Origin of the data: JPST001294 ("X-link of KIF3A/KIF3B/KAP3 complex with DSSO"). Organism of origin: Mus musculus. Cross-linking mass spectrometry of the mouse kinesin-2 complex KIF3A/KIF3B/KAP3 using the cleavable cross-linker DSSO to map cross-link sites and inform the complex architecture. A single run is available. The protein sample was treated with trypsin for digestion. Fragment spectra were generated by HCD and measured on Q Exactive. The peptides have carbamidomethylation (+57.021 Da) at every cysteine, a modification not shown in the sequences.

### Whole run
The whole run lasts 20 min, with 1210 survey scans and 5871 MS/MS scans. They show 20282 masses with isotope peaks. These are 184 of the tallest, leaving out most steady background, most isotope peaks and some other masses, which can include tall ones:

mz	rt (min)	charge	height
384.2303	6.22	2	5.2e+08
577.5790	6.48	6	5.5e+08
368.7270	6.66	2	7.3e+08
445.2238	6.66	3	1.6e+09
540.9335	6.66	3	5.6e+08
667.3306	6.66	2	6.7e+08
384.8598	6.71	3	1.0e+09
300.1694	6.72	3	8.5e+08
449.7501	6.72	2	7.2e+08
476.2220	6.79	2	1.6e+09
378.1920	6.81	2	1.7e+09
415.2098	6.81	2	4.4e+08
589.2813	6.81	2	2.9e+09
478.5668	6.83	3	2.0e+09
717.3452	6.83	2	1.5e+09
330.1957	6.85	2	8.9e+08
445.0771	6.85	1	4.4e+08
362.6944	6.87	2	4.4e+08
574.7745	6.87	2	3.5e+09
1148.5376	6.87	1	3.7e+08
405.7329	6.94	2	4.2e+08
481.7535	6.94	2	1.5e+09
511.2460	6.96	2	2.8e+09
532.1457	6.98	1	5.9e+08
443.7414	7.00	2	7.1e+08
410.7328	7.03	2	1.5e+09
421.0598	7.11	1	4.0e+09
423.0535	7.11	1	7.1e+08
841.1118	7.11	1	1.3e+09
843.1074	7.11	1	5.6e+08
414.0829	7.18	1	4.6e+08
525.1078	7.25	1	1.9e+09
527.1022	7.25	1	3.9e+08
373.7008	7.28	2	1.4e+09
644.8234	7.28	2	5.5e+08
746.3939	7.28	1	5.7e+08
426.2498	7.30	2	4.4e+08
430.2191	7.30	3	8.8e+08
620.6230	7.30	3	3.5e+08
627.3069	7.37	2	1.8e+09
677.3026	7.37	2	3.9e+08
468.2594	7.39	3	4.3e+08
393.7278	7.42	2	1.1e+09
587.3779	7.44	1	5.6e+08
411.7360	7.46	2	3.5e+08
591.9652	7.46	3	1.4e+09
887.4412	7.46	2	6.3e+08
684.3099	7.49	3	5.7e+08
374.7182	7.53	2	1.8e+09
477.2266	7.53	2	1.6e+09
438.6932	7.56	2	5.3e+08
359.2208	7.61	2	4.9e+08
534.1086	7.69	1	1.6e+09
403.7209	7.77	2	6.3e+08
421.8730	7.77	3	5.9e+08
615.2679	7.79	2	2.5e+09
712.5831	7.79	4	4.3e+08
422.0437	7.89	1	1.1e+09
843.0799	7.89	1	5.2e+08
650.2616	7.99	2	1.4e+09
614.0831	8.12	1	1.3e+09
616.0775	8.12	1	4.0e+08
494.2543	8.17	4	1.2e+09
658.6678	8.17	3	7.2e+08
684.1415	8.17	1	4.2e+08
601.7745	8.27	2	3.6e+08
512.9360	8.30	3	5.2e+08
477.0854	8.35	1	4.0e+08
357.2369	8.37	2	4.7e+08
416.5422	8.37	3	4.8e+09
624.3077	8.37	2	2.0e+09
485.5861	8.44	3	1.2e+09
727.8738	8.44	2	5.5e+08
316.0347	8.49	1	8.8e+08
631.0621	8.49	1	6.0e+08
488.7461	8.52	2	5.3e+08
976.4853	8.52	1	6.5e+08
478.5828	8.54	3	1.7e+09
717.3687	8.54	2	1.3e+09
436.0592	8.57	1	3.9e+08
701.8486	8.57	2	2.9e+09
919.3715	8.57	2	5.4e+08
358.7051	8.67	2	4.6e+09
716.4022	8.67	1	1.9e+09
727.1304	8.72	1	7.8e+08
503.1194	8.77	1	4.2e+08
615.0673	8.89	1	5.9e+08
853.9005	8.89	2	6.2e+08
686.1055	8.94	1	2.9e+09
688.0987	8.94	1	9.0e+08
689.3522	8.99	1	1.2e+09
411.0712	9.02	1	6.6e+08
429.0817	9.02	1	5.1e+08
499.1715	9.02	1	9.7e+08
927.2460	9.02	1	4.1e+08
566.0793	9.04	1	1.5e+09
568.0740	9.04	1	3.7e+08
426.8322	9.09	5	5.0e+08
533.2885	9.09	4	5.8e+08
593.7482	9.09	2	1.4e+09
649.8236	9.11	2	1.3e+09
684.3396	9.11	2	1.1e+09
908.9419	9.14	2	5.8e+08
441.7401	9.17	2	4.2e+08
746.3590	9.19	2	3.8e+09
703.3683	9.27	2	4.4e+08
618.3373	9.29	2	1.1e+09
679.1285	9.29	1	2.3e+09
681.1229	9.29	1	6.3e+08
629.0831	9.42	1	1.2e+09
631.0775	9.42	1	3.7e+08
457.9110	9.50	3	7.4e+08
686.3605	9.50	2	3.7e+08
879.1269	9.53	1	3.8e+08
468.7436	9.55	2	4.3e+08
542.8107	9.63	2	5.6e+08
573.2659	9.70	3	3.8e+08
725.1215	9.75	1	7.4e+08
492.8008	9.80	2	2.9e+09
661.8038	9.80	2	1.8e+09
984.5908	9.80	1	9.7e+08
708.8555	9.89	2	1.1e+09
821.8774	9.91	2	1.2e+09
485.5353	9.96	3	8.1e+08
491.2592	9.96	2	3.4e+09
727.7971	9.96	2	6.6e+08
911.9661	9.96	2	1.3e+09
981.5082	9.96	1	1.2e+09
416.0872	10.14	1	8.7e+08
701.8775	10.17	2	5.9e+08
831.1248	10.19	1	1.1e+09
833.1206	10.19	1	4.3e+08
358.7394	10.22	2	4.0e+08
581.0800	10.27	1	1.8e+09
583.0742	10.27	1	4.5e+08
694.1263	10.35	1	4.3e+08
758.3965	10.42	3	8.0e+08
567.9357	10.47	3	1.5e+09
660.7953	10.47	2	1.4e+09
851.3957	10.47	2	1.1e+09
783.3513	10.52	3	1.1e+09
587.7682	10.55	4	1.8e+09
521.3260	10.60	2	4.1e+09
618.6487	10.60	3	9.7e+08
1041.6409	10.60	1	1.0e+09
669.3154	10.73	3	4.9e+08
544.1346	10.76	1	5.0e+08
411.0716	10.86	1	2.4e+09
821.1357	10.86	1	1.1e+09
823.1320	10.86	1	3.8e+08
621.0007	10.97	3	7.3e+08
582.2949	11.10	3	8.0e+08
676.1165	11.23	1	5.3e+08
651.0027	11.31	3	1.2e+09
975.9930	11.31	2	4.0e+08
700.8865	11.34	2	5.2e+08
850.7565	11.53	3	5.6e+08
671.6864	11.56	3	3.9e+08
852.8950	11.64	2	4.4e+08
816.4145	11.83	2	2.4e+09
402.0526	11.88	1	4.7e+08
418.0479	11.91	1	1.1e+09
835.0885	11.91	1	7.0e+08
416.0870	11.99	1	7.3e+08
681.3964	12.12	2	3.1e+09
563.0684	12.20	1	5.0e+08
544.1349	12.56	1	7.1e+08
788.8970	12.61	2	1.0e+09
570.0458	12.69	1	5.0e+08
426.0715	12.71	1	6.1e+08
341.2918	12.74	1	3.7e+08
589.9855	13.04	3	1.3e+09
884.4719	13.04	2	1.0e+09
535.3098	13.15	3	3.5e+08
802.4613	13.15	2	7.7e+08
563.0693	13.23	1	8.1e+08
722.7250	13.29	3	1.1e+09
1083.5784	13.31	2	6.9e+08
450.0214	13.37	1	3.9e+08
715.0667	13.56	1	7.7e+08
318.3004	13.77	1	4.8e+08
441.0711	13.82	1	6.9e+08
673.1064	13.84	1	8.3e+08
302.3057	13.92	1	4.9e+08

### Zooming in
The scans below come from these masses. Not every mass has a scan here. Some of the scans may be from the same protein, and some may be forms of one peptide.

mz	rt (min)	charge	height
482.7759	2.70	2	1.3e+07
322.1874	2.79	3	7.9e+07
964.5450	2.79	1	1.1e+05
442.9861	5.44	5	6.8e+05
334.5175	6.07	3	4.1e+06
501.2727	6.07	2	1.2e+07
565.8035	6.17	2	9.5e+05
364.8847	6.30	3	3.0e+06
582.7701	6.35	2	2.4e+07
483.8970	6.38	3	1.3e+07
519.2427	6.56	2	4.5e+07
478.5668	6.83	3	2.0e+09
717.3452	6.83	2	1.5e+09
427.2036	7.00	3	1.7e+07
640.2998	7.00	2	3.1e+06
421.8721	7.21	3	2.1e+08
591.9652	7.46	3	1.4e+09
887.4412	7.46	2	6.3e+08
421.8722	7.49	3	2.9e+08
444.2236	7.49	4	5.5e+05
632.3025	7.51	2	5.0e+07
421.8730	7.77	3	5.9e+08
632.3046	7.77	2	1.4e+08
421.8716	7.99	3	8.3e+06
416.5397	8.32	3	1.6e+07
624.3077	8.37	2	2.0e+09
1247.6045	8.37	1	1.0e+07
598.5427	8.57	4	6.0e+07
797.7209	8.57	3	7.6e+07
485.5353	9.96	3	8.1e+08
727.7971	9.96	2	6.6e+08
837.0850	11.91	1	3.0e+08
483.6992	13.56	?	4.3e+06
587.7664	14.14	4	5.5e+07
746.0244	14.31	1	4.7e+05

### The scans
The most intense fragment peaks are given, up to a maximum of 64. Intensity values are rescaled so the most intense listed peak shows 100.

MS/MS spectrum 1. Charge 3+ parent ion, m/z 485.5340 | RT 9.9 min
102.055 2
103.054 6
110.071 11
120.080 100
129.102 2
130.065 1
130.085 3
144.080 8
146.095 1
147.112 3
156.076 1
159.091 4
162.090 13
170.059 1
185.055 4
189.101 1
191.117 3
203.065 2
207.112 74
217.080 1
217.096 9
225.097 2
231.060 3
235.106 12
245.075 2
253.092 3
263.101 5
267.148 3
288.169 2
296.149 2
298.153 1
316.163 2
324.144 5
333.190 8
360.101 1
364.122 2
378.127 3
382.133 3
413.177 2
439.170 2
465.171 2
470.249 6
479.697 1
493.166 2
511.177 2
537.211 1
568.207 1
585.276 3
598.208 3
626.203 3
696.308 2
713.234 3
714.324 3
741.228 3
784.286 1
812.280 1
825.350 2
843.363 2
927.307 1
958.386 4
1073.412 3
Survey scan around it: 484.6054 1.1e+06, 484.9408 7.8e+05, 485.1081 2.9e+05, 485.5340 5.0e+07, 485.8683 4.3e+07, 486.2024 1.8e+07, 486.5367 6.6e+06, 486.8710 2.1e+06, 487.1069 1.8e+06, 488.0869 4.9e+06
Fragment assignments:
y1	147.112
y2	333.190
y3	470.249
y4	585.276
y5	714.324
y6	843.363
y7	958.386
y7²⁺	479.697
y8	1073.412
y8²⁺	537.211
b2	235.106
y1-H2O	129.102
y1-NH3	130.085
y2-NH3	316.163
y5-H2O	696.308
y6-H2O	825.350
y6-H2O²⁺	413.177
b2-H2O	217.096
a2	207.112
DD-CO internal	203.065
DE-CO internal	217.080
DH-CO internal	225.097
DD internal	231.060
DE internal	245.075
DH internal	253.092
FD internal	263.101
HW-CO internal	296.149
HW internal	324.144
DDE internal	360.101
EDH-H2O internal	364.122
FDD internal	378.127
EDH internal	382.133
DHW internal	439.170
EEDH internal	511.177
imm E	102.055
imm H	110.071
imm F	120.080
imm W	159.091
Assignment: SFFDDEEDHWK
Probability correct: 99%
Protein: Kinesin-like protein KIF3B (Kif3b, Q61771)

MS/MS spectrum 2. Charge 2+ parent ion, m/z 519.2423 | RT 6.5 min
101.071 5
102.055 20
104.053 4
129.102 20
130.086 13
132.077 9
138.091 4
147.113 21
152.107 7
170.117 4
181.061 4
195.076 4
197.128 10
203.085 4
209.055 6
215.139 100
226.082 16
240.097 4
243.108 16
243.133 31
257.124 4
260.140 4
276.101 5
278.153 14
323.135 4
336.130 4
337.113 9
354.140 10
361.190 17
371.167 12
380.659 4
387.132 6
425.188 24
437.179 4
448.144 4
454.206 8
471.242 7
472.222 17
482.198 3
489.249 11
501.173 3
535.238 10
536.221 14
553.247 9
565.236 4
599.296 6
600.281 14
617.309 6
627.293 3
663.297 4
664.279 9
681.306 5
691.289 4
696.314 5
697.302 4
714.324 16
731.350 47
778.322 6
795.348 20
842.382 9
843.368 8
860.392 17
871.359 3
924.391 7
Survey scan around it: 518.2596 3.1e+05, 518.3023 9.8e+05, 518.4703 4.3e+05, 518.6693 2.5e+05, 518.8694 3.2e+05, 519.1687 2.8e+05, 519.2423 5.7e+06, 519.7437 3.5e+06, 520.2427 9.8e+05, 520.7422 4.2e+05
Fragment assignments:
y1	147.113
y2	278.153
y3	425.188
y4	553.247
y5	681.306
y6	795.348
y7	924.391
b2	243.133
y1-H2O	129.102
y1-NH3	130.086
y2-H2O	260.140
y3-CH4SO	361.190
y4-CH4SO	489.249
y4-H2O	535.238
y4-NH3	536.221
y5-CH4SO	617.309
y5-NH3	664.279
y6-CH4SO	731.350
y6-NH3	778.322
y7-CH4SO	860.392
a2	215.139
NQQ internal	371.167
imm Q	101.071
imm E	102.055
imm M	104.053
Assignment: LENQQM[Oxidation]MK
Probability correct: 95%
Protein: Kinesin-like protein KIF3B (Kif3b, Q61771)

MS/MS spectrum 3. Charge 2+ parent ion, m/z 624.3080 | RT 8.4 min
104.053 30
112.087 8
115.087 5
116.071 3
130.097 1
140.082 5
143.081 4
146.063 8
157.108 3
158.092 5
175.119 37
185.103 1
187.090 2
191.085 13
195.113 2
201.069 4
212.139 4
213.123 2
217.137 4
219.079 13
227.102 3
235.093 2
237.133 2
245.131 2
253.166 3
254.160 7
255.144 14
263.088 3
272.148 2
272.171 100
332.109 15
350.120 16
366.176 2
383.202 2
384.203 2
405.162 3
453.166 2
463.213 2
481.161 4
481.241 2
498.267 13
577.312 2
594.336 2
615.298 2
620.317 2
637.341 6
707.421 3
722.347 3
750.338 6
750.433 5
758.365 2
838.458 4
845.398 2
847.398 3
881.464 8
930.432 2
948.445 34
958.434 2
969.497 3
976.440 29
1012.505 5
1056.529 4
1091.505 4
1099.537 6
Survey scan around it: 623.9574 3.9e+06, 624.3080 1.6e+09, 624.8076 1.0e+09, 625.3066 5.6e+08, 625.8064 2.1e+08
Fragment assignments:
y1	175.119
y2	272.171
y4	498.267
b2	219.079
b3	350.120
b4	481.161
b6	750.338
b7	847.398
b8	976.440
y1-H2O	157.108
y1-NH3	158.092
y2-H2O	254.160
y2-NH3	255.144
y3-H2O	383.202
y4-NH3	481.241
y5-NH3	637.341
y7-NH3	881.464
y8-NH3	1012.505
y9-NH3	1099.537
b2-H2O	201.069
b3-H2O	332.109
b8-H2O	958.434
a2	191.085
a4	453.166
a6	722.347
a8	948.445
prec-H2O²⁺	615.298
MI-CO internal	217.137
PE internal	227.102
MM-CO internal	235.093
MI internal	245.131
MM internal	263.088
imm M	104.053
imm R-NH3	112.087
Assignment: MSMMIRPEPR
Probability correct: 99%
Protein: Kinesin-like protein KIF3B (Kif3b, Q61771)

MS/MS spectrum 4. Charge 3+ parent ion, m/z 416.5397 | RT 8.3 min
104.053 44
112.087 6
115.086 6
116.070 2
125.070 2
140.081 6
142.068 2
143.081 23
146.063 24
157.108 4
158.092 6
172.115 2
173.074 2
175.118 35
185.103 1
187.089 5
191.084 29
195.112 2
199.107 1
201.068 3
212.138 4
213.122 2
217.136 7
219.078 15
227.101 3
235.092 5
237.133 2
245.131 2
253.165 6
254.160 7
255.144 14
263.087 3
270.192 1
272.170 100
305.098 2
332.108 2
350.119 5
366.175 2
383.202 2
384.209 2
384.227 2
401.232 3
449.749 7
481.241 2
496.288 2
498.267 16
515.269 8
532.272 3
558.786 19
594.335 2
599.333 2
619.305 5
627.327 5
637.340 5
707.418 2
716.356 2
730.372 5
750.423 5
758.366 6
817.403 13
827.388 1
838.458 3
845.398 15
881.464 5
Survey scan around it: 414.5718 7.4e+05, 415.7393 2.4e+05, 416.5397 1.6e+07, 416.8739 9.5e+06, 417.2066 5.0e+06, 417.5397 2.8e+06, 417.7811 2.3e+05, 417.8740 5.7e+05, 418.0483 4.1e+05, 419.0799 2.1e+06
The same neutral mass as scan 3, in a different charge state and at about the same time. The peaks in common include that scan's b2, b3, y1, y2 and y4.
Fragment assignments:
y1	175.118
y2	272.170
y4	498.267
y6²⁺	384.227
y7²⁺	449.749
y8²⁺	515.269
y9²⁺	558.786
b2	219.078
b3	350.119
y1-H2O	157.108
y1-NH3	158.092
y2-H2O	254.160
y2-NH3	255.144
y3-H2O	383.202
y4-NH3	481.241
y5-NH3	637.340
y6-NH3	750.423
y7-NH3	881.464
b2-H2O	201.068
b3-H2O	332.108
a2	191.084
PE-CO internal	199.107
MI-CO internal	217.136
PE internal	227.101
MM-CO internal	235.092
MI internal	245.131
MM internal	263.087
IR internal	270.192
MIR internal	401.232
IRPE internal	496.288
MMIR internal	532.272
imm M	104.053
imm R-NH3	112.087
Assignment: MSMMIRPEPR
Probability correct: 99%
Protein: Kinesin-like protein KIF3B (Kif3b, Q61771)

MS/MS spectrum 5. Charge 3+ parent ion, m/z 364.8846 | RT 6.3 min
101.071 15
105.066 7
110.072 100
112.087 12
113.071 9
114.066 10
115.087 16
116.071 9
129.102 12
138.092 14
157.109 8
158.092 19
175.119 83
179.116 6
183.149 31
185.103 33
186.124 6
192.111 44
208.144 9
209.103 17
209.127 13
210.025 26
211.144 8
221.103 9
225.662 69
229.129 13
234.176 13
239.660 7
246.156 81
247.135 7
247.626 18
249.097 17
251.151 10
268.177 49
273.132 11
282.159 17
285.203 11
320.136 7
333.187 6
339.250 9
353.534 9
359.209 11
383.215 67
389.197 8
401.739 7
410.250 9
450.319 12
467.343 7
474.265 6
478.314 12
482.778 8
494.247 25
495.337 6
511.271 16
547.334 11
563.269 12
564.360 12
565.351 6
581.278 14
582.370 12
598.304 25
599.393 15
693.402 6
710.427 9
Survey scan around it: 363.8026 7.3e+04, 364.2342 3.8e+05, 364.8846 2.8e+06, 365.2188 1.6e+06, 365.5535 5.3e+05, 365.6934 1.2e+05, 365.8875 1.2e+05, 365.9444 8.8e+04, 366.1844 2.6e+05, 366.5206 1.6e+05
Fragment assignments:
y1	175.119
y2	246.156
y3	383.215
y3²⁺	192.111
y4	511.271
y5	598.304
y8²⁺	482.778
b2	285.203
b4	495.337
b5	582.370
b6	710.427
y1-H2O	157.109
y1-NH3	158.092
y2-NH3	229.129
y4-NH3	494.247
y4-NH3²⁺	247.626
y5-NH3	581.278
y8-NH3²⁺	474.265
b2-NH3	268.177
b4-NH3	478.314
b4-NH3²⁺	239.660
b5-H2O	564.360
b5-NH3	565.351
b6-NH3	693.402
a4	467.343
prec-NH3³⁺	359.209
PL-CO internal	183.149
HA internal	209.103
PL internal	211.144
imm Q	101.071
imm H	110.072
imm R-NH3	112.087
Assignment: KRPLSQHAR
Probability correct: 99%
Protein: Kinesin-like protein KIF3B (Kif3b, Q61771)

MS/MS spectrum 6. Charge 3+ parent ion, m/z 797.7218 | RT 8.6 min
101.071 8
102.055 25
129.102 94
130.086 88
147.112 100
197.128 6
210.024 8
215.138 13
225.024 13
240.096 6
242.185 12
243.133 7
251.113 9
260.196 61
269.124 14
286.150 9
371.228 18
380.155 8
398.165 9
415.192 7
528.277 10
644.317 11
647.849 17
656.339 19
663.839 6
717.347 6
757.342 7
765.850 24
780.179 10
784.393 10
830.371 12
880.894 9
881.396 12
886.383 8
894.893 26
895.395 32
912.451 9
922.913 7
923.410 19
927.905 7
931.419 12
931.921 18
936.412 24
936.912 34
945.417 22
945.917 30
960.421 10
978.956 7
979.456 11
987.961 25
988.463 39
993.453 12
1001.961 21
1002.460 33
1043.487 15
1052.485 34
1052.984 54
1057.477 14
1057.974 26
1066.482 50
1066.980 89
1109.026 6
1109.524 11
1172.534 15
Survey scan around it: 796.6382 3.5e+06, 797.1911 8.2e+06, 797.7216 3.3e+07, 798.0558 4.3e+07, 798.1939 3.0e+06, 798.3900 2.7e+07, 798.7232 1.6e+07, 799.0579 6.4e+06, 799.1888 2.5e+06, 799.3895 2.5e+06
Fragment assignments:
y1	147.112
y2	260.196
b2	286.150
b3	415.192
b4	528.277
b5	656.339
b6	784.393
b7	912.451
b8	1043.487
b9	1172.534
b12²⁺	765.850
b13²⁺	830.371
b14²⁺	894.893
b15²⁺	945.417
b16²⁺	1001.961
b17²⁺	1066.482
y1-H2O	129.102
y1-NH3	130.086
y2-H2O	242.185
y3-H2O	371.228
b2-NH3	269.124
b3-NH3	398.165
b12-NH3²⁺	757.342
b14-NH3²⁺	886.383
b15-H2O²⁺	936.412
b15-NH3²⁺	936.912
b16-NH3²⁺	993.453
b17-H2O²⁺	1057.477
b17-NH3²⁺	1057.974
a1	102.055
TL-H2O internal	197.128
TL internal	215.138
EI internal	243.133
imm Q	101.071
b14²⁺ 13C	895.395
b15²⁺ 13C	945.917
b16²⁺ 13C	1002.460
b17²⁺ 13C	1066.980
Assignment: EREIQQQMESRDEETLELK
Probability correct: 99%
Protein: Kinesin-like protein KIF3B (Kif3b, Q61771)

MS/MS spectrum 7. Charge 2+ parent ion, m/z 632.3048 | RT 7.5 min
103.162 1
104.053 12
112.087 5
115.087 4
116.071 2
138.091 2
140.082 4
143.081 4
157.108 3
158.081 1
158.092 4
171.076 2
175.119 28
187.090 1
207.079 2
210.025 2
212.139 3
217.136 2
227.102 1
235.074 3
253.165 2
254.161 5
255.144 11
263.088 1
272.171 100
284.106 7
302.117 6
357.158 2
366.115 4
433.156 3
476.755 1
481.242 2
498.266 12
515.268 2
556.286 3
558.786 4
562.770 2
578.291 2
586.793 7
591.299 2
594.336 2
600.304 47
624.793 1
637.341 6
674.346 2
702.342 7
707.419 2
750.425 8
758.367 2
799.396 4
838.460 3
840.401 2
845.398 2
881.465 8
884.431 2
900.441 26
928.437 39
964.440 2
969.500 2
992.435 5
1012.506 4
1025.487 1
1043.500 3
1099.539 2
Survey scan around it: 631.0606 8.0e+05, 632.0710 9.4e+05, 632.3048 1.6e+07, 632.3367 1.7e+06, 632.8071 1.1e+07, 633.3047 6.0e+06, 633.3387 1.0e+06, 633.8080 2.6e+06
Relative to scan 3, this peptide measures about 15.99 Da heavier. Shared peaks include that scan's y1, y2 and y4. Shifted by that mass: that scan's b2 to 235.074, b3 to 366.115, b8 to 992.435.
Fragment assignments:
y1	175.119
y2	272.171
y4	498.266
y8²⁺	515.268
y9²⁺	558.786
b2	235.074
b3	366.115
b8	992.435
y1-H2O	157.108
y1-NH3	158.092
y2-H2O	254.161
y2-NH3	255.144
y4-NH3	481.242
y5-NH3	637.341
y6-NH3	750.425
y7-NH3	881.465
y8-NH3	1012.506
y9-NH3	1099.539
b2-CH4SO	171.076
b3-CH4SO	302.117
b4-CH4SO	433.156
b6-CH4SO	702.342
b7-CH4SO	799.396
b8-CH4SO	928.437
b9-CH4SO	1025.487
a2	207.079
a8	964.440
prec-CH4SO²⁺	600.304
PE internal	227.102
MM internal	263.088
imm M	104.053
imm R-NH3	112.087
Assignment: M[Oxidation]SMMIRPEPR
Probability correct: 99%
Protein: Kinesin-like protein KIF3B (Kif3b, Q61771)

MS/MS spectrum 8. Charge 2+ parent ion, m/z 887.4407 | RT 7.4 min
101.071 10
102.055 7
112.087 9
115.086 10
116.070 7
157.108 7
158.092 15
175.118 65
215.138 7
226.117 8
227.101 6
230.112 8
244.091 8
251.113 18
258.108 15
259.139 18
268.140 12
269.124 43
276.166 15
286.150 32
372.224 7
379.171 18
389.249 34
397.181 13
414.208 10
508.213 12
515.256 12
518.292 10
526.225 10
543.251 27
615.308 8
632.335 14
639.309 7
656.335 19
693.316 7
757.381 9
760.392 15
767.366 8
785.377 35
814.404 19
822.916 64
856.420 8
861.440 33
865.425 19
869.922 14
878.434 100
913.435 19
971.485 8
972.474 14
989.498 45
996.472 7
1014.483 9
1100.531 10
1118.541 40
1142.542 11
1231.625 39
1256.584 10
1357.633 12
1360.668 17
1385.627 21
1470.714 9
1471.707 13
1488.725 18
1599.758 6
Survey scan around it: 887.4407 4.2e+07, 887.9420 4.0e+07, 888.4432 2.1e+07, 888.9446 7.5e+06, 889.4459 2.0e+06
Fragment assignments:
y1	175.118
y2	276.166
y3	389.249
y4	518.292
y5	632.335
y6	760.392
y7	861.440
y8	989.498
y9	1118.541
y10	1231.625
y11	1360.668
y12	1488.725
y13²⁺	822.916
b2	286.150
b3	414.208
b4	543.251
b5	656.335
b6	785.377
b7	913.435
b8	1014.483
b9	1142.542
b10	1256.584
b11	1385.627
b11²⁺	693.316
b13	1599.758
y1-H2O	157.108
y1-NH3	158.092
y2-NH3	259.139
y3-NH3	372.224
y5-NH3	615.308
y8-H2O	971.485
y8-NH3	972.474
y9-H2O	1100.531
y12-H2O	1470.714
y12-NH3	1471.707
y13-NH3²⁺	814.404
b2-H2O	268.140
b2-NH3	269.124
b3-NH3	397.181
b4-NH3	526.225
b5-NH3	639.309
b6-H2O	767.366
b8-H2O	996.472
a1	102.055
a4	515.256
a6	757.381
a11	1357.633
prec-H2O²⁺	878.434
LT internal	215.138
QT internal	230.112
NE internal	244.091
QE internal	258.108
imm Q	101.071
imm R-NH3	112.087
Assignment: ERQELEQTQNELTR
Probability correct: 99%
Protein: Kinesin-like protein KIF3B (Kif3b, Q61771)

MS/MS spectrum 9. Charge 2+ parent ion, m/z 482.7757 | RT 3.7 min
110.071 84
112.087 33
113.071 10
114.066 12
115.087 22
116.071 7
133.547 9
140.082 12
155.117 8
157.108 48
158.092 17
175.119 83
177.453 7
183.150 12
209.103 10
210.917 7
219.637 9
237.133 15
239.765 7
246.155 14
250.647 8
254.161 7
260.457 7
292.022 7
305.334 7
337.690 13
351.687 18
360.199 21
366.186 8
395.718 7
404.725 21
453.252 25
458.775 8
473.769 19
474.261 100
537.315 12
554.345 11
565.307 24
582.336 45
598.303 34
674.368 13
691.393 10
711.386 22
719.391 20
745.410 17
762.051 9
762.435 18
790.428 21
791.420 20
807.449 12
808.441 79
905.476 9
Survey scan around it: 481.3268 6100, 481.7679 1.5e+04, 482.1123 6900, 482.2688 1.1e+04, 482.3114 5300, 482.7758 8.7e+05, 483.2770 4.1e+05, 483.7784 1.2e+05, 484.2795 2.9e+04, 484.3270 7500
Relative to scan 5, the neutral mass is about 128.10 Da lighter. The peaks in common include scan 5's y1, y2 and y5. Moved by the same mass: that scan's b6 to 582.336 (b5 here).
Fragment assignments:
y1	175.119
y2	246.155
y5	598.303
y6	711.386
y7	808.441
y7²⁺	404.725
b2	254.161
b5	582.336
b6	719.391
b6²⁺	360.199
b7	790.428
b7²⁺	395.718
y1-H2O	157.108
y1-NH3	158.092
y3-NH3	366.186
y7-NH3	791.420
b2-NH3	237.133
b5-NH3	565.307
b6-NH3²⁺	351.687
a6	691.393
a7	762.435
prec-H2O²⁺	473.769
prec-NH3²⁺	474.261
HA internal	209.103
imm H	110.071
imm R-NH3	112.087
Assignment: RPLSQHAR
Probability correct: 98%
Protein: Kinesin-like protein KIF3B (Kif3b, Q61771)

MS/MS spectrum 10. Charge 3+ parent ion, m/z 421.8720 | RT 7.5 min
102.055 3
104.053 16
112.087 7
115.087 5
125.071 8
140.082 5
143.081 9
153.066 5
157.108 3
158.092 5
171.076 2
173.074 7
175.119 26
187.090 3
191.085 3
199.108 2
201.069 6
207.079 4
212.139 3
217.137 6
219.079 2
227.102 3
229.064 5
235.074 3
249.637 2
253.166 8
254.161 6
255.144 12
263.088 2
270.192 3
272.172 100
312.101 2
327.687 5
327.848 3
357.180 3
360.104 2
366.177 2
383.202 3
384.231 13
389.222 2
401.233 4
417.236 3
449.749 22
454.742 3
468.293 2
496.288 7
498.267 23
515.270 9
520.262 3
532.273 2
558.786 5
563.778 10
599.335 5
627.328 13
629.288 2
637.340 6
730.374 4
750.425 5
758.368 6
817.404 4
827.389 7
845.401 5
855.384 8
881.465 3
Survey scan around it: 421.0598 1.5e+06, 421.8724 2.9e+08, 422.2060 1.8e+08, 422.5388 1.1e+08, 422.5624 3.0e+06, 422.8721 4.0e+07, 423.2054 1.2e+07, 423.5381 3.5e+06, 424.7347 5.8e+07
Same neutral mass as scan 7, at another charge and at about the same time. Shared peaks include that scan's b2, y1, y2, y4, y8²⁺ and y9²⁺.
Fragment assignments:
y1	175.119
y2	272.172
y4	498.267
y4²⁺	249.637
y5²⁺	327.687
y6²⁺	384.231
y7²⁺	449.749
y8²⁺	515.270
y9²⁺	558.786
b2	235.074
y1-H2O	157.108
y1-NH3	158.092
y2-H2O	254.161
y2-NH3	255.144
y3-H2O	383.202
y5-NH3	637.340
y6-NH3	750.425
y7-NH3	881.465
b2-CH4SO	171.076
a2	207.079
SM-CO internal	191.085
PE-CO internal	199.108
SM-H2O internal	201.069
SM internal	219.079
PE internal	227.102
MM internal	263.088
IR internal	270.192
MIR internal	401.233
IRPE internal	496.288
MMIR internal	532.273
imm E	102.055
imm M	104.053
imm R-NH3	112.087
Assignment: M[Oxidation]SMMIRPEPR
Probability correct: 98%
Protein: Kinesin-like protein KIF3B (Kif3b, Q61771)

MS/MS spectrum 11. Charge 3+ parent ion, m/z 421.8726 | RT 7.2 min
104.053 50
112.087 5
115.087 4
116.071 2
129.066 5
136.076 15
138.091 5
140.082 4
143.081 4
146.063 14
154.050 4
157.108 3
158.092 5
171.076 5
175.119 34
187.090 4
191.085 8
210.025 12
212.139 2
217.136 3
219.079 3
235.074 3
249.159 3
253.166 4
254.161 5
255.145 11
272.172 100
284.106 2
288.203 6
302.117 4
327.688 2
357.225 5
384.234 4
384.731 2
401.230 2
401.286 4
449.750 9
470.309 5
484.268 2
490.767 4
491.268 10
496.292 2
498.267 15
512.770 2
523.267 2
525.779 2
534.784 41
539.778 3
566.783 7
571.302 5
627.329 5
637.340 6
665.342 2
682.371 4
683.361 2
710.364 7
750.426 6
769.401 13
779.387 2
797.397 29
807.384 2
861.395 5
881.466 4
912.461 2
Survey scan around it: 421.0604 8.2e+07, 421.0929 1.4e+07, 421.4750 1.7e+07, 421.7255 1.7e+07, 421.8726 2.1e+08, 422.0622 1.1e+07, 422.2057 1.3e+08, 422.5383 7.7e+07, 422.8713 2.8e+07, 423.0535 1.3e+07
Same neutral mass as scan 7, in a different charge state and at about the same time. A modification may sit on another residue here, which would move the fragments between the two sites. The peaks in common include scan 7's y1, y2 and y4.
Fragment assignments:
y1	175.119
y2	272.172
y4	498.267
y5²⁺	327.688
y6²⁺	384.234
y7²⁺	449.750
y8²⁺	523.267
y9²⁺	566.783
b2	219.079
y1-H2O	157.108
y1-NH3	158.092
y2-H2O	254.161
y2-NH3	255.145
y5-NH3	637.340
y6-NH3	750.426
y7-NH3	881.466
y8-CH4SO²⁺	491.268
y9-CH4SO²⁺	534.784
b3-CH4SO	302.117
a2	191.085
SM[Oxidation] internal	235.074
MIR internal	401.230
imm M	104.053
imm R-NH3	112.087
Assignment: MSM[Oxidation]MIRPEPR
Probability correct: 98%
Protein: Kinesin-like protein KIF3B (Kif3b, Q61771)

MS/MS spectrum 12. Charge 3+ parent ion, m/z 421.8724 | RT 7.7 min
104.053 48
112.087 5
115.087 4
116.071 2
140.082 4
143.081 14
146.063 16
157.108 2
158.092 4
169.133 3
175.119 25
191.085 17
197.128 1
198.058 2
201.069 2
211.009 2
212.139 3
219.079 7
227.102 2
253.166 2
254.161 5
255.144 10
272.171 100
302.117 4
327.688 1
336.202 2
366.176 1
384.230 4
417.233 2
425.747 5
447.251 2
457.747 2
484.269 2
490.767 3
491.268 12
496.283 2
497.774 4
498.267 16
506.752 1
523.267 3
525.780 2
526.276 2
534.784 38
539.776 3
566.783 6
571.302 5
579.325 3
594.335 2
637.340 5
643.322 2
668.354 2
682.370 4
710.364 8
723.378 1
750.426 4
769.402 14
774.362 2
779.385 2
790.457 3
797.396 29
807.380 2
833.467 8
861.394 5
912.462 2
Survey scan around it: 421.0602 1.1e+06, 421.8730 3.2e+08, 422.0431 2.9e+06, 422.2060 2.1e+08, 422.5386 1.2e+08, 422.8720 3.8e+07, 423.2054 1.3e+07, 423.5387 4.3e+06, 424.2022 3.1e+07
The same neutral mass as scan 7, at another charge and at about the same time. A modification may sit on another residue here, which would move the fragments between the two sites. Shared peaks include scan 7's y1, y2 and y4.
Fragment assignments:
y1	175.119
y2	272.171
y4	498.267
y5²⁺	327.688
y6²⁺	384.230
y7²⁺	457.747
y8²⁺	523.267
y9²⁺	566.783
b2	219.079
y1-H2O	157.108
y1-NH3	158.092
y2-H2O	254.161
y2-NH3	255.144
y5-NH3	637.340
y6-NH3	750.426
y7-CH4SO²⁺	425.747
y8-CH4SO²⁺	491.268
y9-CH4SO²⁺	534.784
b2-H2O	201.069
a2	191.085
PE internal	227.102
imm M	104.053
imm R-NH3	112.087
Assignment: MSMM[Oxidation]IRPEPR
Probability correct: 95%
Protein: Kinesin-like protein KIF3B (Kif3b, Q61771)

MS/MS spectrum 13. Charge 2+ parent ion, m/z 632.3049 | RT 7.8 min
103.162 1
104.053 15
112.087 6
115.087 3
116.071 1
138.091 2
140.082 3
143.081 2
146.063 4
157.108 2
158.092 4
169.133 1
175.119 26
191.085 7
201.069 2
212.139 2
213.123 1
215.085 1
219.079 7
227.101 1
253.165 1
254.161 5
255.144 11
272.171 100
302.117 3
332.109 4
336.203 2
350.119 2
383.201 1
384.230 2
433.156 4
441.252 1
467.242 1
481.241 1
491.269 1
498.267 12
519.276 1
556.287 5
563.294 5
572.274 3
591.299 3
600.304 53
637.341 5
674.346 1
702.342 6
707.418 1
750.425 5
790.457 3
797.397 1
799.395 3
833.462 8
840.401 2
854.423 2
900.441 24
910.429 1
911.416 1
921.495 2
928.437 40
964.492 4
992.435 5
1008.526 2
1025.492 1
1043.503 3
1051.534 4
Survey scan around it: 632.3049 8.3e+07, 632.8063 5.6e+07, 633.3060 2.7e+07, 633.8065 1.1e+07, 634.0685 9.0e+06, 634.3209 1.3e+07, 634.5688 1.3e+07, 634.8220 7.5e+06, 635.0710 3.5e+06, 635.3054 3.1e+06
The same neutral mass as scan 12, in a different charge state and at about the same time. Shared peaks include scan 12's b2, y1, y2, y4 and y6²⁺.
Fragment assignments:
y1	175.119
y2	272.171
y4	498.267
y6²⁺	384.230
b2	219.079
b3	350.119
b8	992.435
y1-H2O	157.108
y1-NH3	158.092
y2-H2O	254.161
y2-NH3	255.144
y3-H2O	383.201
y4-NH3	481.241
y5-NH3	637.341
y6-NH3	750.425
b2-H2O	201.069
b3-H2O	332.109
b4-CH4SO	433.156
b6-CH4SO	702.342
b7-CH4SO	799.395
b8-CH4SO	928.437
b9-CH4SO	1025.492
a2	191.085
prec-CH4SO²⁺	600.304
PE internal	227.101
imm M	104.053
imm R-NH3	112.087
Assignment: MSMM[Oxidation]IRPEPR
Probability correct: 98%
Protein: Kinesin-like protein KIF3B (Kif3b, Q61771)

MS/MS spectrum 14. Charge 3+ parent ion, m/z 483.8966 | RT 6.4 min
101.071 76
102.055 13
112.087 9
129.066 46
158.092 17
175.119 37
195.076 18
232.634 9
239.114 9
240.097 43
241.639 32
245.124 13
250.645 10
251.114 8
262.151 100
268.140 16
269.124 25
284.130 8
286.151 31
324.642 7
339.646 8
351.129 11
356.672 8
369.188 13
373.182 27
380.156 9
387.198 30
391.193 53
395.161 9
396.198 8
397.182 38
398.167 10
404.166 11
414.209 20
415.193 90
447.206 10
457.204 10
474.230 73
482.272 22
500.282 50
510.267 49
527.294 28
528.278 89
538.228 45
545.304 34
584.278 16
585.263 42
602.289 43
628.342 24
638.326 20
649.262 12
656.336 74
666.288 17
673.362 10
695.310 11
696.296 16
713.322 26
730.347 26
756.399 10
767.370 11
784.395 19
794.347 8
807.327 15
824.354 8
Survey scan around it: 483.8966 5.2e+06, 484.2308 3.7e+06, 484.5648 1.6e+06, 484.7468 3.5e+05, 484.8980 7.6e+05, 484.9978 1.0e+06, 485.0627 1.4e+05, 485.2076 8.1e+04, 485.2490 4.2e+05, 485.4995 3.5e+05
Compared with scan 6, the neutral mass is about 941.48 Da lighter. Recurring here: that scan's b2, b3, b4, b5 and b6.
Fragment assignments:
y1	175.119
y2	262.151
y3	391.193
y4	538.228
y5	666.288
y6	794.347
b2	286.151
b3	415.193
b4	528.278
b5	656.336
b6	784.395
y1-NH3	158.092
y2-NH3	245.124
y3-H2O	373.182
y4-CH4SO	474.230
y5-CH4SO	602.289
y5-NH3	649.262
y5-H2O²⁺	324.642
y6-CH4SO	730.347
b2-H2O	268.140
b2-NH3	269.124
b3-H2O	397.182
b3-NH3	398.167
b4-H2O	510.267
b5-H2O	638.326
b6-NH3	767.370
a1	102.055
a3	387.198
a4	500.282
a5	628.342
a6	756.399
REIQ internal	527.294
imm Q	101.071
imm R-NH3	112.087
Assignment: EREIQQQM[Oxidation]ESR
Probability correct: 99%
Protein: Kinesin-like protein KIF3B (Kif3b, Q61771)

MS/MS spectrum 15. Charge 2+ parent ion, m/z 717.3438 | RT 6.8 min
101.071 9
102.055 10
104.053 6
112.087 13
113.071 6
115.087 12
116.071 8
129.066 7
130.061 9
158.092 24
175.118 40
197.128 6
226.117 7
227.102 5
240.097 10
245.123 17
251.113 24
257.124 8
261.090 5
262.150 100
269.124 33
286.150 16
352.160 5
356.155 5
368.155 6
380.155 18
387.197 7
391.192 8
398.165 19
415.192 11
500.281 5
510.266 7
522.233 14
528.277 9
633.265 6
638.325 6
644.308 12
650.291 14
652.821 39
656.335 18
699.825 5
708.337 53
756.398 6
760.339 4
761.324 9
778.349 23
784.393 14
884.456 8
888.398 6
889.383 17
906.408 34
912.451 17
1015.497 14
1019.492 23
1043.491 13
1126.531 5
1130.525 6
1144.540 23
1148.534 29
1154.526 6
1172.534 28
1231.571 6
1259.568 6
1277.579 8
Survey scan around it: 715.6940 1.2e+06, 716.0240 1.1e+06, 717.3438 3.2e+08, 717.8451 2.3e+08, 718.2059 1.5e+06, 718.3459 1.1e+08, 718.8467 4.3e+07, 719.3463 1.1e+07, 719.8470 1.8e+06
Against scan 14, this peptide measures about 15.99 Da lighter. Recurring here: that scan's b2, b3, b4, b5, b6, y1, y2 and y3. Shifted by that mass: scan 14's y4 to 522.233, y5 to 650.291, y6 to 778.349.
Fragment assignments:
y1	175.118
y2	262.150
y3	391.192
y4	522.233
y5	650.291
y6	778.349
y7	906.408
y8	1019.492
y9	1148.534
y10²⁺	652.821
b2	286.150
b3	415.192
b4	528.277
b5	656.335
b6	784.393
b7	912.451
b8	1043.491
b9	1172.534
b10	1259.568
y1-NH3	158.092
y2-NH3	245.123
y5-NH3	633.265
y6-H2O	760.339
y6-NH3	761.324
y7-H2O	888.398
y7-NH3	889.383
y9-H2O	1130.525
y10-NH3²⁺	644.308
b2-NH3	269.124
b3-NH3	398.165
b4-H2O	510.266
b5-H2O	638.325
b9-H2O	1154.526
a1	102.055
a3	387.197
a4	500.281
a6	756.398
a7	884.456
a8	1015.497
a9	1144.540
a10	1231.571
prec-H2O²⁺	708.337
QQ internal	257.124
ME internal	261.090
imm Q	101.071
imm M	104.053
imm R-NH3	112.087
Assignment: EREIQQQMESR
Probability correct: 99%
Protein: Kinesin-like protein KIF3B (Kif3b, Q61771)

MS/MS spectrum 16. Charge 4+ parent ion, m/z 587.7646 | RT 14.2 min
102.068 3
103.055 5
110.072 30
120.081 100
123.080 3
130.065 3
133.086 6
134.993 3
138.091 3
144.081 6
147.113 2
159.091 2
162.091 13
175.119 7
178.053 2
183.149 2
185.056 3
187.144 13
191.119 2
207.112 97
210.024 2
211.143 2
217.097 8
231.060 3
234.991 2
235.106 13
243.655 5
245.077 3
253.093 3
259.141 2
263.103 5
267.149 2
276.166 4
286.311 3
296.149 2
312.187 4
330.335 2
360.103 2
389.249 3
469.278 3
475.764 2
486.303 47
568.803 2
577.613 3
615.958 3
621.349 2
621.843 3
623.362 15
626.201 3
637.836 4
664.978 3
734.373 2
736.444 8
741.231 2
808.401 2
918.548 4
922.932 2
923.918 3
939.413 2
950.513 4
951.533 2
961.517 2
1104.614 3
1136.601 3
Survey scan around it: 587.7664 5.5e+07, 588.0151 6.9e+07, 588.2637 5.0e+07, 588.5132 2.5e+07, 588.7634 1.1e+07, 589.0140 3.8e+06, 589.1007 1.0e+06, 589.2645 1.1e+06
Fragment assignments: no assignments
Assignment: unassigned

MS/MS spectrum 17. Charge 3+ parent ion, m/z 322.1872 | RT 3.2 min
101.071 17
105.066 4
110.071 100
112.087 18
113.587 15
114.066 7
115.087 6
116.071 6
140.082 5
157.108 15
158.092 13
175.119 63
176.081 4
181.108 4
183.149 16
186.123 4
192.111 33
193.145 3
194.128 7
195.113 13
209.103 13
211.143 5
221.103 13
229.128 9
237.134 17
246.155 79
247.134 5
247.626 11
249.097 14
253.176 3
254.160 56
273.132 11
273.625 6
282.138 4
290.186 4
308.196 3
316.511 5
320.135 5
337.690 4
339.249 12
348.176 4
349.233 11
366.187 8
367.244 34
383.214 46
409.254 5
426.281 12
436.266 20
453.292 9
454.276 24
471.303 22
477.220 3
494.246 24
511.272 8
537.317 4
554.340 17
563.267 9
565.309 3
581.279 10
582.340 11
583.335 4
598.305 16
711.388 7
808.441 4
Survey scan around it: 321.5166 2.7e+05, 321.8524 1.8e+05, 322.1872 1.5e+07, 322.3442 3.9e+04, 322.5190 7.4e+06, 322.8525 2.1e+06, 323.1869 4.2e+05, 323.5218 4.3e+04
Same neutral mass as scan 9, in a different charge state and at about the same time. Recurring here: that scan's b2, b5, y1, y2, y5, y6 and y7.
Fragment assignments:
y1	175.119
y2	246.155
y3	383.214
y3²⁺	192.111
y4	511.272
y5	598.305
y6	711.388
y7	808.441
b2	254.160
b3	367.244
b4	454.276
b5	582.340
y1-H2O	157.108
y1-NH3	158.092
y2-NH3	229.128
y3-NH3	366.187
y4-NH3	494.246
y4-NH3²⁺	247.626
y5-NH3	581.279
b2-NH3	237.134
b3-H2O	349.233
b4-H2O	436.266
b5-NH3	565.309
a3	339.249
a4	426.281
a5	554.340
prec-NH3³⁺	316.511
HA-CO internal	181.108
PL-CO internal	183.149
HA internal	209.103
PL internal	211.143
imm Q	101.071
imm H	110.071
imm R-NH3	112.087
Assignment: RPLSQHAR
Probability correct: 99%
Protein: Kinesin-like protein KIF3B (Kif3b, Q61771)

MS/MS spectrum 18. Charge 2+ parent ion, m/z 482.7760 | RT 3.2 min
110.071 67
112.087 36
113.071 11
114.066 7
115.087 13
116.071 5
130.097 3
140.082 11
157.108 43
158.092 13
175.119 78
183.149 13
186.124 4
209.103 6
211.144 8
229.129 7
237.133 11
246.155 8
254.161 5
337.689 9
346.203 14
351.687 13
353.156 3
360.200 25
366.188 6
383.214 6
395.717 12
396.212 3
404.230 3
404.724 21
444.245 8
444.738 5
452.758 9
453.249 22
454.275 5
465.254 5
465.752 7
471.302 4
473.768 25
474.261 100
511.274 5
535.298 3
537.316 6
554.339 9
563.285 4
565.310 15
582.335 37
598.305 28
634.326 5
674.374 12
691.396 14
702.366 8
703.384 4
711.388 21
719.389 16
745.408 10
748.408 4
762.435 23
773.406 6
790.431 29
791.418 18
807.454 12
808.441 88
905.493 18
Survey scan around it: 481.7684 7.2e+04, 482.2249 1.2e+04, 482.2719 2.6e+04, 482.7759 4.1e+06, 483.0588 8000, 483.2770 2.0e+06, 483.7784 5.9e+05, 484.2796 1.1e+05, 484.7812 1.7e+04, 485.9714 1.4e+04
Same precursor as scan 9. Shared peaks include scan 9's b7, b7²⁺, y1, y2, y5, y6, y7 and y7²⁺.
Fragment assignments:
y1	175.119
y2	246.155
y3	383.214
y4	511.274
y5	598.305
y6	711.388
y7	808.441
y7²⁺	404.724
b2	254.161
b4	454.275
b5	582.335
b6	719.389
b6²⁺	360.200
b7	790.431
b7²⁺	395.717
y1-H2O	157.108
y1-NH3	158.092
y2-NH3	229.129
y3-NH3	366.188
y7-NH3	791.418
y7-NH3²⁺	396.212
b2-NH3	237.133
b5-NH3	565.310
b6-NH3	702.366
b6-NH3²⁺	351.687
b7-NH3	773.406
a5	554.339
a6	691.396
a7	762.435
prec-H2O²⁺	473.768
prec-NH3²⁺	474.261
PL-CO internal	183.149
HA internal	209.103
PL internal	211.144
SQH internal	353.156
PLSQHA internal	634.326
imm H	110.071
imm R-NH3	112.087
Assignment: RPLSQHAR
Probability correct: 99%
Protein: Kinesin-like protein KIF3B (Kif3b, Q61771)

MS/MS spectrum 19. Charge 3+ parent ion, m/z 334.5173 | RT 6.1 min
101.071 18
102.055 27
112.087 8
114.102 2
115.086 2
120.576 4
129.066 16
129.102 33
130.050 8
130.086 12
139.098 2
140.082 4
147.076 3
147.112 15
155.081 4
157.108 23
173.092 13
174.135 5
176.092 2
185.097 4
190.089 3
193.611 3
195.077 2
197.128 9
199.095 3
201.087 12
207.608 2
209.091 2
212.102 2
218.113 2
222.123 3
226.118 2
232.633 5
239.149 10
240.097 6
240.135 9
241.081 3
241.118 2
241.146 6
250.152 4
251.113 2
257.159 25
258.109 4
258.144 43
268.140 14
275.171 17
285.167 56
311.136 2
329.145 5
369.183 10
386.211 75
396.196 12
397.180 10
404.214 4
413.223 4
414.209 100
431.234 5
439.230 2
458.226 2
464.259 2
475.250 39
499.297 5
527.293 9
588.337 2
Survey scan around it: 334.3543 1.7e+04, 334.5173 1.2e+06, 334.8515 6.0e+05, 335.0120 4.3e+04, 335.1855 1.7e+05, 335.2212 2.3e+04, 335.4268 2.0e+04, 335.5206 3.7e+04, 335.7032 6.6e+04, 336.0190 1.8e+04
Fragment assignments:
y1	147.112
y2	275.171
y3	404.214
y4	475.250
y5	588.337
b2	285.167
b3	414.209
b3²⁺	207.608
b4	527.293
y1-H2O	129.102
y1-NH3	130.086
y2-H2O	257.159
y2-NH3	258.144
y4-NH3	458.226
b2-NH3	268.140
b3-H2O	396.196
b3-NH3	397.180
b3-NH3²⁺	199.095
a3	386.211
a4	499.297
AE-CO internal	173.092
AE internal	201.087
QE-H2O internal	240.097
QE internal	258.109
AEQ-H2O internal	311.136
AEQ internal	329.145
imm Q	101.071
imm E	102.055
imm R-NH3	112.087
Assignment: RQEIAEQK
Probability correct: 99%
Protein: Kinesin-like protein KIF3B (Kif3b, Q61771) (or a close relative)

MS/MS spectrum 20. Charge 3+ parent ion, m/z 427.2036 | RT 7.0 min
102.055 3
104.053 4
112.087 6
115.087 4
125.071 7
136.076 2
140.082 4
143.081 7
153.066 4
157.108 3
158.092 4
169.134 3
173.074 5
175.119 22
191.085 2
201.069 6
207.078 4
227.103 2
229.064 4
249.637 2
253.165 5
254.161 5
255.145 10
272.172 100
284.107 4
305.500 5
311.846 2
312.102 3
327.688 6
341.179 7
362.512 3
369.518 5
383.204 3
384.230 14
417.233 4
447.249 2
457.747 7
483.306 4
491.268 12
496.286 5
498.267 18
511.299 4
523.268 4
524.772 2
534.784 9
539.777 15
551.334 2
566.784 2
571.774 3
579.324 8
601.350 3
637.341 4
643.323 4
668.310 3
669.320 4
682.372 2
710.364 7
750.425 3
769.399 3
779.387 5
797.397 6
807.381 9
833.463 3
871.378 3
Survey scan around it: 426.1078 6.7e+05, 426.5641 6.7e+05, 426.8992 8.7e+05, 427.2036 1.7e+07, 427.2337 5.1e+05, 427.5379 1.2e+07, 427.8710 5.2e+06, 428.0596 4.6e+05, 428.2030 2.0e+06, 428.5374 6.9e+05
Against scan 11, the neutral mass is about 15.99 Da heavier. Shared peaks include scan 11's y1, y2, y4, y5²⁺, y6²⁺, y8²⁺ and y9²⁺. Moved by the same mass, divided by the ion's charge: scan 11's y7²⁺ to 457.747.
Fragment assignments:
y1	175.119
y2	272.172
y4	498.267
y4²⁺	249.637
y5²⁺	327.688
y6²⁺	384.230
y7²⁺	457.747
y7³⁺	305.500
y8²⁺	523.268
y9²⁺	566.784
y1-H2O	157.108
y1-NH3	158.092
y2-H2O	254.161
y2-NH3	255.145
y3-H2O	383.204
y5-NH3	637.341
y6-NH3	750.425
y8-CH4SO²⁺	491.268
y9-CH4SO²⁺	534.784
a2	207.078
PE internal	227.103
IRPE internal	496.286
imm E	102.055
imm M	104.053
imm R-NH3	112.087
Assignment: M[Oxidation]SMM[Oxidation]IRPEPR
Probability correct: 90%
Protein: Kinesin-like protein KIF3B (Kif3b, Q61771)

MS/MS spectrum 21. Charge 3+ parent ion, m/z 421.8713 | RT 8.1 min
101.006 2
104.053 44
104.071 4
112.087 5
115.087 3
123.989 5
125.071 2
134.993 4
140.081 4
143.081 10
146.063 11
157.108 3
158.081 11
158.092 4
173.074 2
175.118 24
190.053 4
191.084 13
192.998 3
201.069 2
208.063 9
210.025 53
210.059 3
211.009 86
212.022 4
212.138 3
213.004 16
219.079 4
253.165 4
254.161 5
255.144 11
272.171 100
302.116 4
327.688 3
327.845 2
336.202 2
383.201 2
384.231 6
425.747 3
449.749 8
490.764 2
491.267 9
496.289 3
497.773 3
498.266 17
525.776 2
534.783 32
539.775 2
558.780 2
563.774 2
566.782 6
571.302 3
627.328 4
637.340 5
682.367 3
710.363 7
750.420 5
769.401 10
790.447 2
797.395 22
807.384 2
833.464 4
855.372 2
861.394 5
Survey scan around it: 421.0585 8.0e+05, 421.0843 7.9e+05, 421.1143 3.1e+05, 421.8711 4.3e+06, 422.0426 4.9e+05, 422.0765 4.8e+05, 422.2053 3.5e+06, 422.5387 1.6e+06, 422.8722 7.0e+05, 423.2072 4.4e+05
Same precursor as scan 10. A modification may sit on another residue here, which would move the fragments between the two sites. Shared peaks include scan 10's y1, y2, y4, y5²⁺, y6²⁺ and y7²⁺.
Fragment assignments:
y1	175.118
y2	272.171
y4	498.266
y5²⁺	327.688
y6²⁺	384.231
y7²⁺	449.749
y9²⁺	566.782
b2	219.079
y1-H2O	157.108
y1-NH3	158.092
y2-H2O	254.161
y2-NH3	255.144
y3-H2O	383.201
y5-NH3	637.340
y6-NH3	750.420
y9-CH4SO²⁺	534.783
b2-H2O	201.069
b3-CH4SO	302.116
a2	191.084
IRPE internal	496.289
imm M	104.053
imm R-NH3	112.087
Assignment: MSM[Oxidation]MIRPEPR
Probability correct: 95%
Protein: Kinesin-like protein KIF3B (Kif3b, Q61771)

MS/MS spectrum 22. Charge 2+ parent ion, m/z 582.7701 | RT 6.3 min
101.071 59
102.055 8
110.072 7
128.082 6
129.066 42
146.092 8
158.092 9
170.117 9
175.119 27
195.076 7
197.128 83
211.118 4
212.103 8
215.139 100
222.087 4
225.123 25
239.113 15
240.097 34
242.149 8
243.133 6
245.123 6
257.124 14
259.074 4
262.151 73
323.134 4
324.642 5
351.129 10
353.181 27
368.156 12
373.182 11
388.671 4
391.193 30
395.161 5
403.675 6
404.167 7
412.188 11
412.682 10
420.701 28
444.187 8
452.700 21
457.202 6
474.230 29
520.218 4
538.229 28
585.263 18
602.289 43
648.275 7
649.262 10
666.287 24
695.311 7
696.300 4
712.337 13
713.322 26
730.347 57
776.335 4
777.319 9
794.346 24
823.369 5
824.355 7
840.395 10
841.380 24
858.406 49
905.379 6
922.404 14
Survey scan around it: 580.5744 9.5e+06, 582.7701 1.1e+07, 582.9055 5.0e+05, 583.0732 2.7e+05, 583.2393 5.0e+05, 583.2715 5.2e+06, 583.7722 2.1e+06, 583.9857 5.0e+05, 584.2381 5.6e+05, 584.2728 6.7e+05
Relative to scan 14, this peptide measures about 285.14 Da lighter. Shared peaks include that scan's y1, y2, y3, y4, y5 and y6. Moved by the same mass: that scan's b4 to 243.133 (b2 here).
Fragment assignments:
y1	175.119
y2	262.151
y3	391.193
y4	538.229
y5	666.287
y6	794.346
y7	922.404
b2	243.133
y1-NH3	158.092
y2-NH3	245.123
y3-H2O	373.182
y4-CH4SO	474.230
y4-H2O	520.218
y5-CH4SO	602.289
y5-H2O	648.275
y5-NH3	649.262
y5-H2O²⁺	324.642
y6-CH4SO	730.347
y6-H2O	776.335
y6-NH3	777.319
y6-H2O²⁺	388.671
y7-CH4SO	858.406
y7-NH3	905.379
y7-H2O²⁺	452.700
b2-H2O	225.123
b3-H2O	353.181
a1	102.055
a2	215.139
IQ internal	242.149
QQ internal	257.124
imm Q	101.071
Assignment: EIQQQM[Oxidation]ESR
Probability correct: 99%
Protein: Kinesin-like protein KIF3B (Kif3b, Q61771)

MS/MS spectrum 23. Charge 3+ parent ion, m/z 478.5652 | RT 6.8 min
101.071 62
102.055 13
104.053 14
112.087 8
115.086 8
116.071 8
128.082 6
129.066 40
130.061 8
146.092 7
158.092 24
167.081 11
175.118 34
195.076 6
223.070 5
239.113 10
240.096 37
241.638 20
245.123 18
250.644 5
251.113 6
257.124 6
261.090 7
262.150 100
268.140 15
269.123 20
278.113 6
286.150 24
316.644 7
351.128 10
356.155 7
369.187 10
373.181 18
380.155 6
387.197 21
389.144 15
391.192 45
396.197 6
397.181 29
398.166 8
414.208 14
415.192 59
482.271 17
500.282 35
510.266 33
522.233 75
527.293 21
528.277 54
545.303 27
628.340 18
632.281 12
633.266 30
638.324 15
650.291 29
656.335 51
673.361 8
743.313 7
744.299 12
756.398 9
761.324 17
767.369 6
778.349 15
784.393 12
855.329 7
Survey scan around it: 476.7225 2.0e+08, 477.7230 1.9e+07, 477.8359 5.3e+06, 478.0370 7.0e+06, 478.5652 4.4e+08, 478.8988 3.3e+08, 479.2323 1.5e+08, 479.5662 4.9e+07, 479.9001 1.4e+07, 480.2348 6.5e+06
The same neutral mass as scan 15, in a different charge state and at about the same time. Recurring here: that scan's b5, b6, y1, y2, y3, y4, y5 and y6.
Fragment assignments:
y1	175.118
y2	262.150
y3	391.192
y4	522.233
y5	650.291
y6	778.349
b2	286.150
b3	415.192
b4	528.277
b5	656.335
b6	784.393
y1-NH3	158.092
y2-NH3	245.123
y3-H2O	373.181
y5-H2O	632.281
y5-NH3	633.266
y5-H2O²⁺	316.644
y6-NH3	761.324
b2-H2O	268.140
b2-NH3	269.123
b3-H2O	397.181
b3-NH3	398.166
b4-H2O	510.266
b5-H2O	638.324
b6-NH3	767.369
a1	102.055
a3	387.197
a4	500.282
a5	628.340
a6	756.398
QQ internal	257.124
ME internal	261.090
REIQ internal	527.293
imm Q	101.071
imm M	104.053
imm R-NH3	112.087
Assignment: EREIQQQMESR
Probability correct: 99%
Protein: Kinesin-like protein KIF3B (Kif3b, Q61771)

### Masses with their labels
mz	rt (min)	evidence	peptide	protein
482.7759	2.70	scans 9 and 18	RPLSQHAR	Kif3b
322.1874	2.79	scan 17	RPLSQHAR	Kif3b
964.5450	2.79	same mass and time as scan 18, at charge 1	RPLSQHAR	Kif3b
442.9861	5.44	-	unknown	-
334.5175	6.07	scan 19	RQEIAEQK	Kif3b (or a close relative)
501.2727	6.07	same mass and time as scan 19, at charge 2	RQEIAEQK	Kif3b (or a close relative)
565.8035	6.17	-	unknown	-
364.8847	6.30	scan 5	KRPLSQHAR	Kif3b
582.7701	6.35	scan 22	EIQQQM[Oxidation]ESR	Kif3b
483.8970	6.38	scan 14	EREIQQQM[Oxidation]ESR	Kif3b
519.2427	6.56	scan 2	LENQQM[Oxidation]MK	Kif3b
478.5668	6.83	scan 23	EREIQQQMESR	Kif3b
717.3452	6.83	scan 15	EREIQQQMESR	Kif3b
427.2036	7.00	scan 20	M[Oxidation]SMM[Oxidation]IRPEPR	Kif3b
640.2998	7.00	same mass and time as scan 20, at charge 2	M[Oxidation]SMM[Oxidation]IRPEPR	Kif3b
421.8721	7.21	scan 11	MSM[Oxidation]MIRPEPR	Kif3b
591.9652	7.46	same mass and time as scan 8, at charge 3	ERQELEQTQNELTR	Kif3b
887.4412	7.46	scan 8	ERQELEQTQNELTR	Kif3b
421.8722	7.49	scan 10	M[Oxidation]SMMIRPEPR	Kif3b
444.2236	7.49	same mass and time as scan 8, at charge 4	ERQELEQTQNELTR	Kif3b
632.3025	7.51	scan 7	M[Oxidation]SMMIRPEPR	Kif3b
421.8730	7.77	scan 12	MSMM[Oxidation]IRPEPR	Kif3b
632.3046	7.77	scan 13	MSMM[Oxidation]IRPEPR	Kif3b
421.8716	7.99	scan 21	MSM[Oxidation]MIRPEPR	Kif3b
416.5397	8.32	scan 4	MSMMIRPEPR	Kif3b
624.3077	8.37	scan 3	MSMMIRPEPR	Kif3b
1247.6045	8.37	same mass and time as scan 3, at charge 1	MSMMIRPEPR	Kif3b
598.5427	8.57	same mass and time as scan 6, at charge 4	EREIQQQMESRDEETLELK	Kif3b
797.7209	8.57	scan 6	EREIQQQMESRDEETLELK	Kif3b
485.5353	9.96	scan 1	SFFDDEEDHWK	Kif3b
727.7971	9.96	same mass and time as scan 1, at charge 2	SFFDDEEDHWK	Kif3b
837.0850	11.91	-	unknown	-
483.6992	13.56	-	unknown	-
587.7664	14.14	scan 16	unknown	-
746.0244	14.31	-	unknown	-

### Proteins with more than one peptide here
- Scans 1, 2, 3, 4, 5, 6, 7, 8, 9, 10, 11, 12, 13, 14, 15, 17, 18, 19, 20, 21, 22 and 23: 10 peptides of Kinesin-like protein KIF3B (Kif3b, Q61771). These scans cover residues 496-503, 506-524, 565-578, 603-613, 620-627 and 636-654 of its 747 residues. 1 of the peptides could also come from a close relative.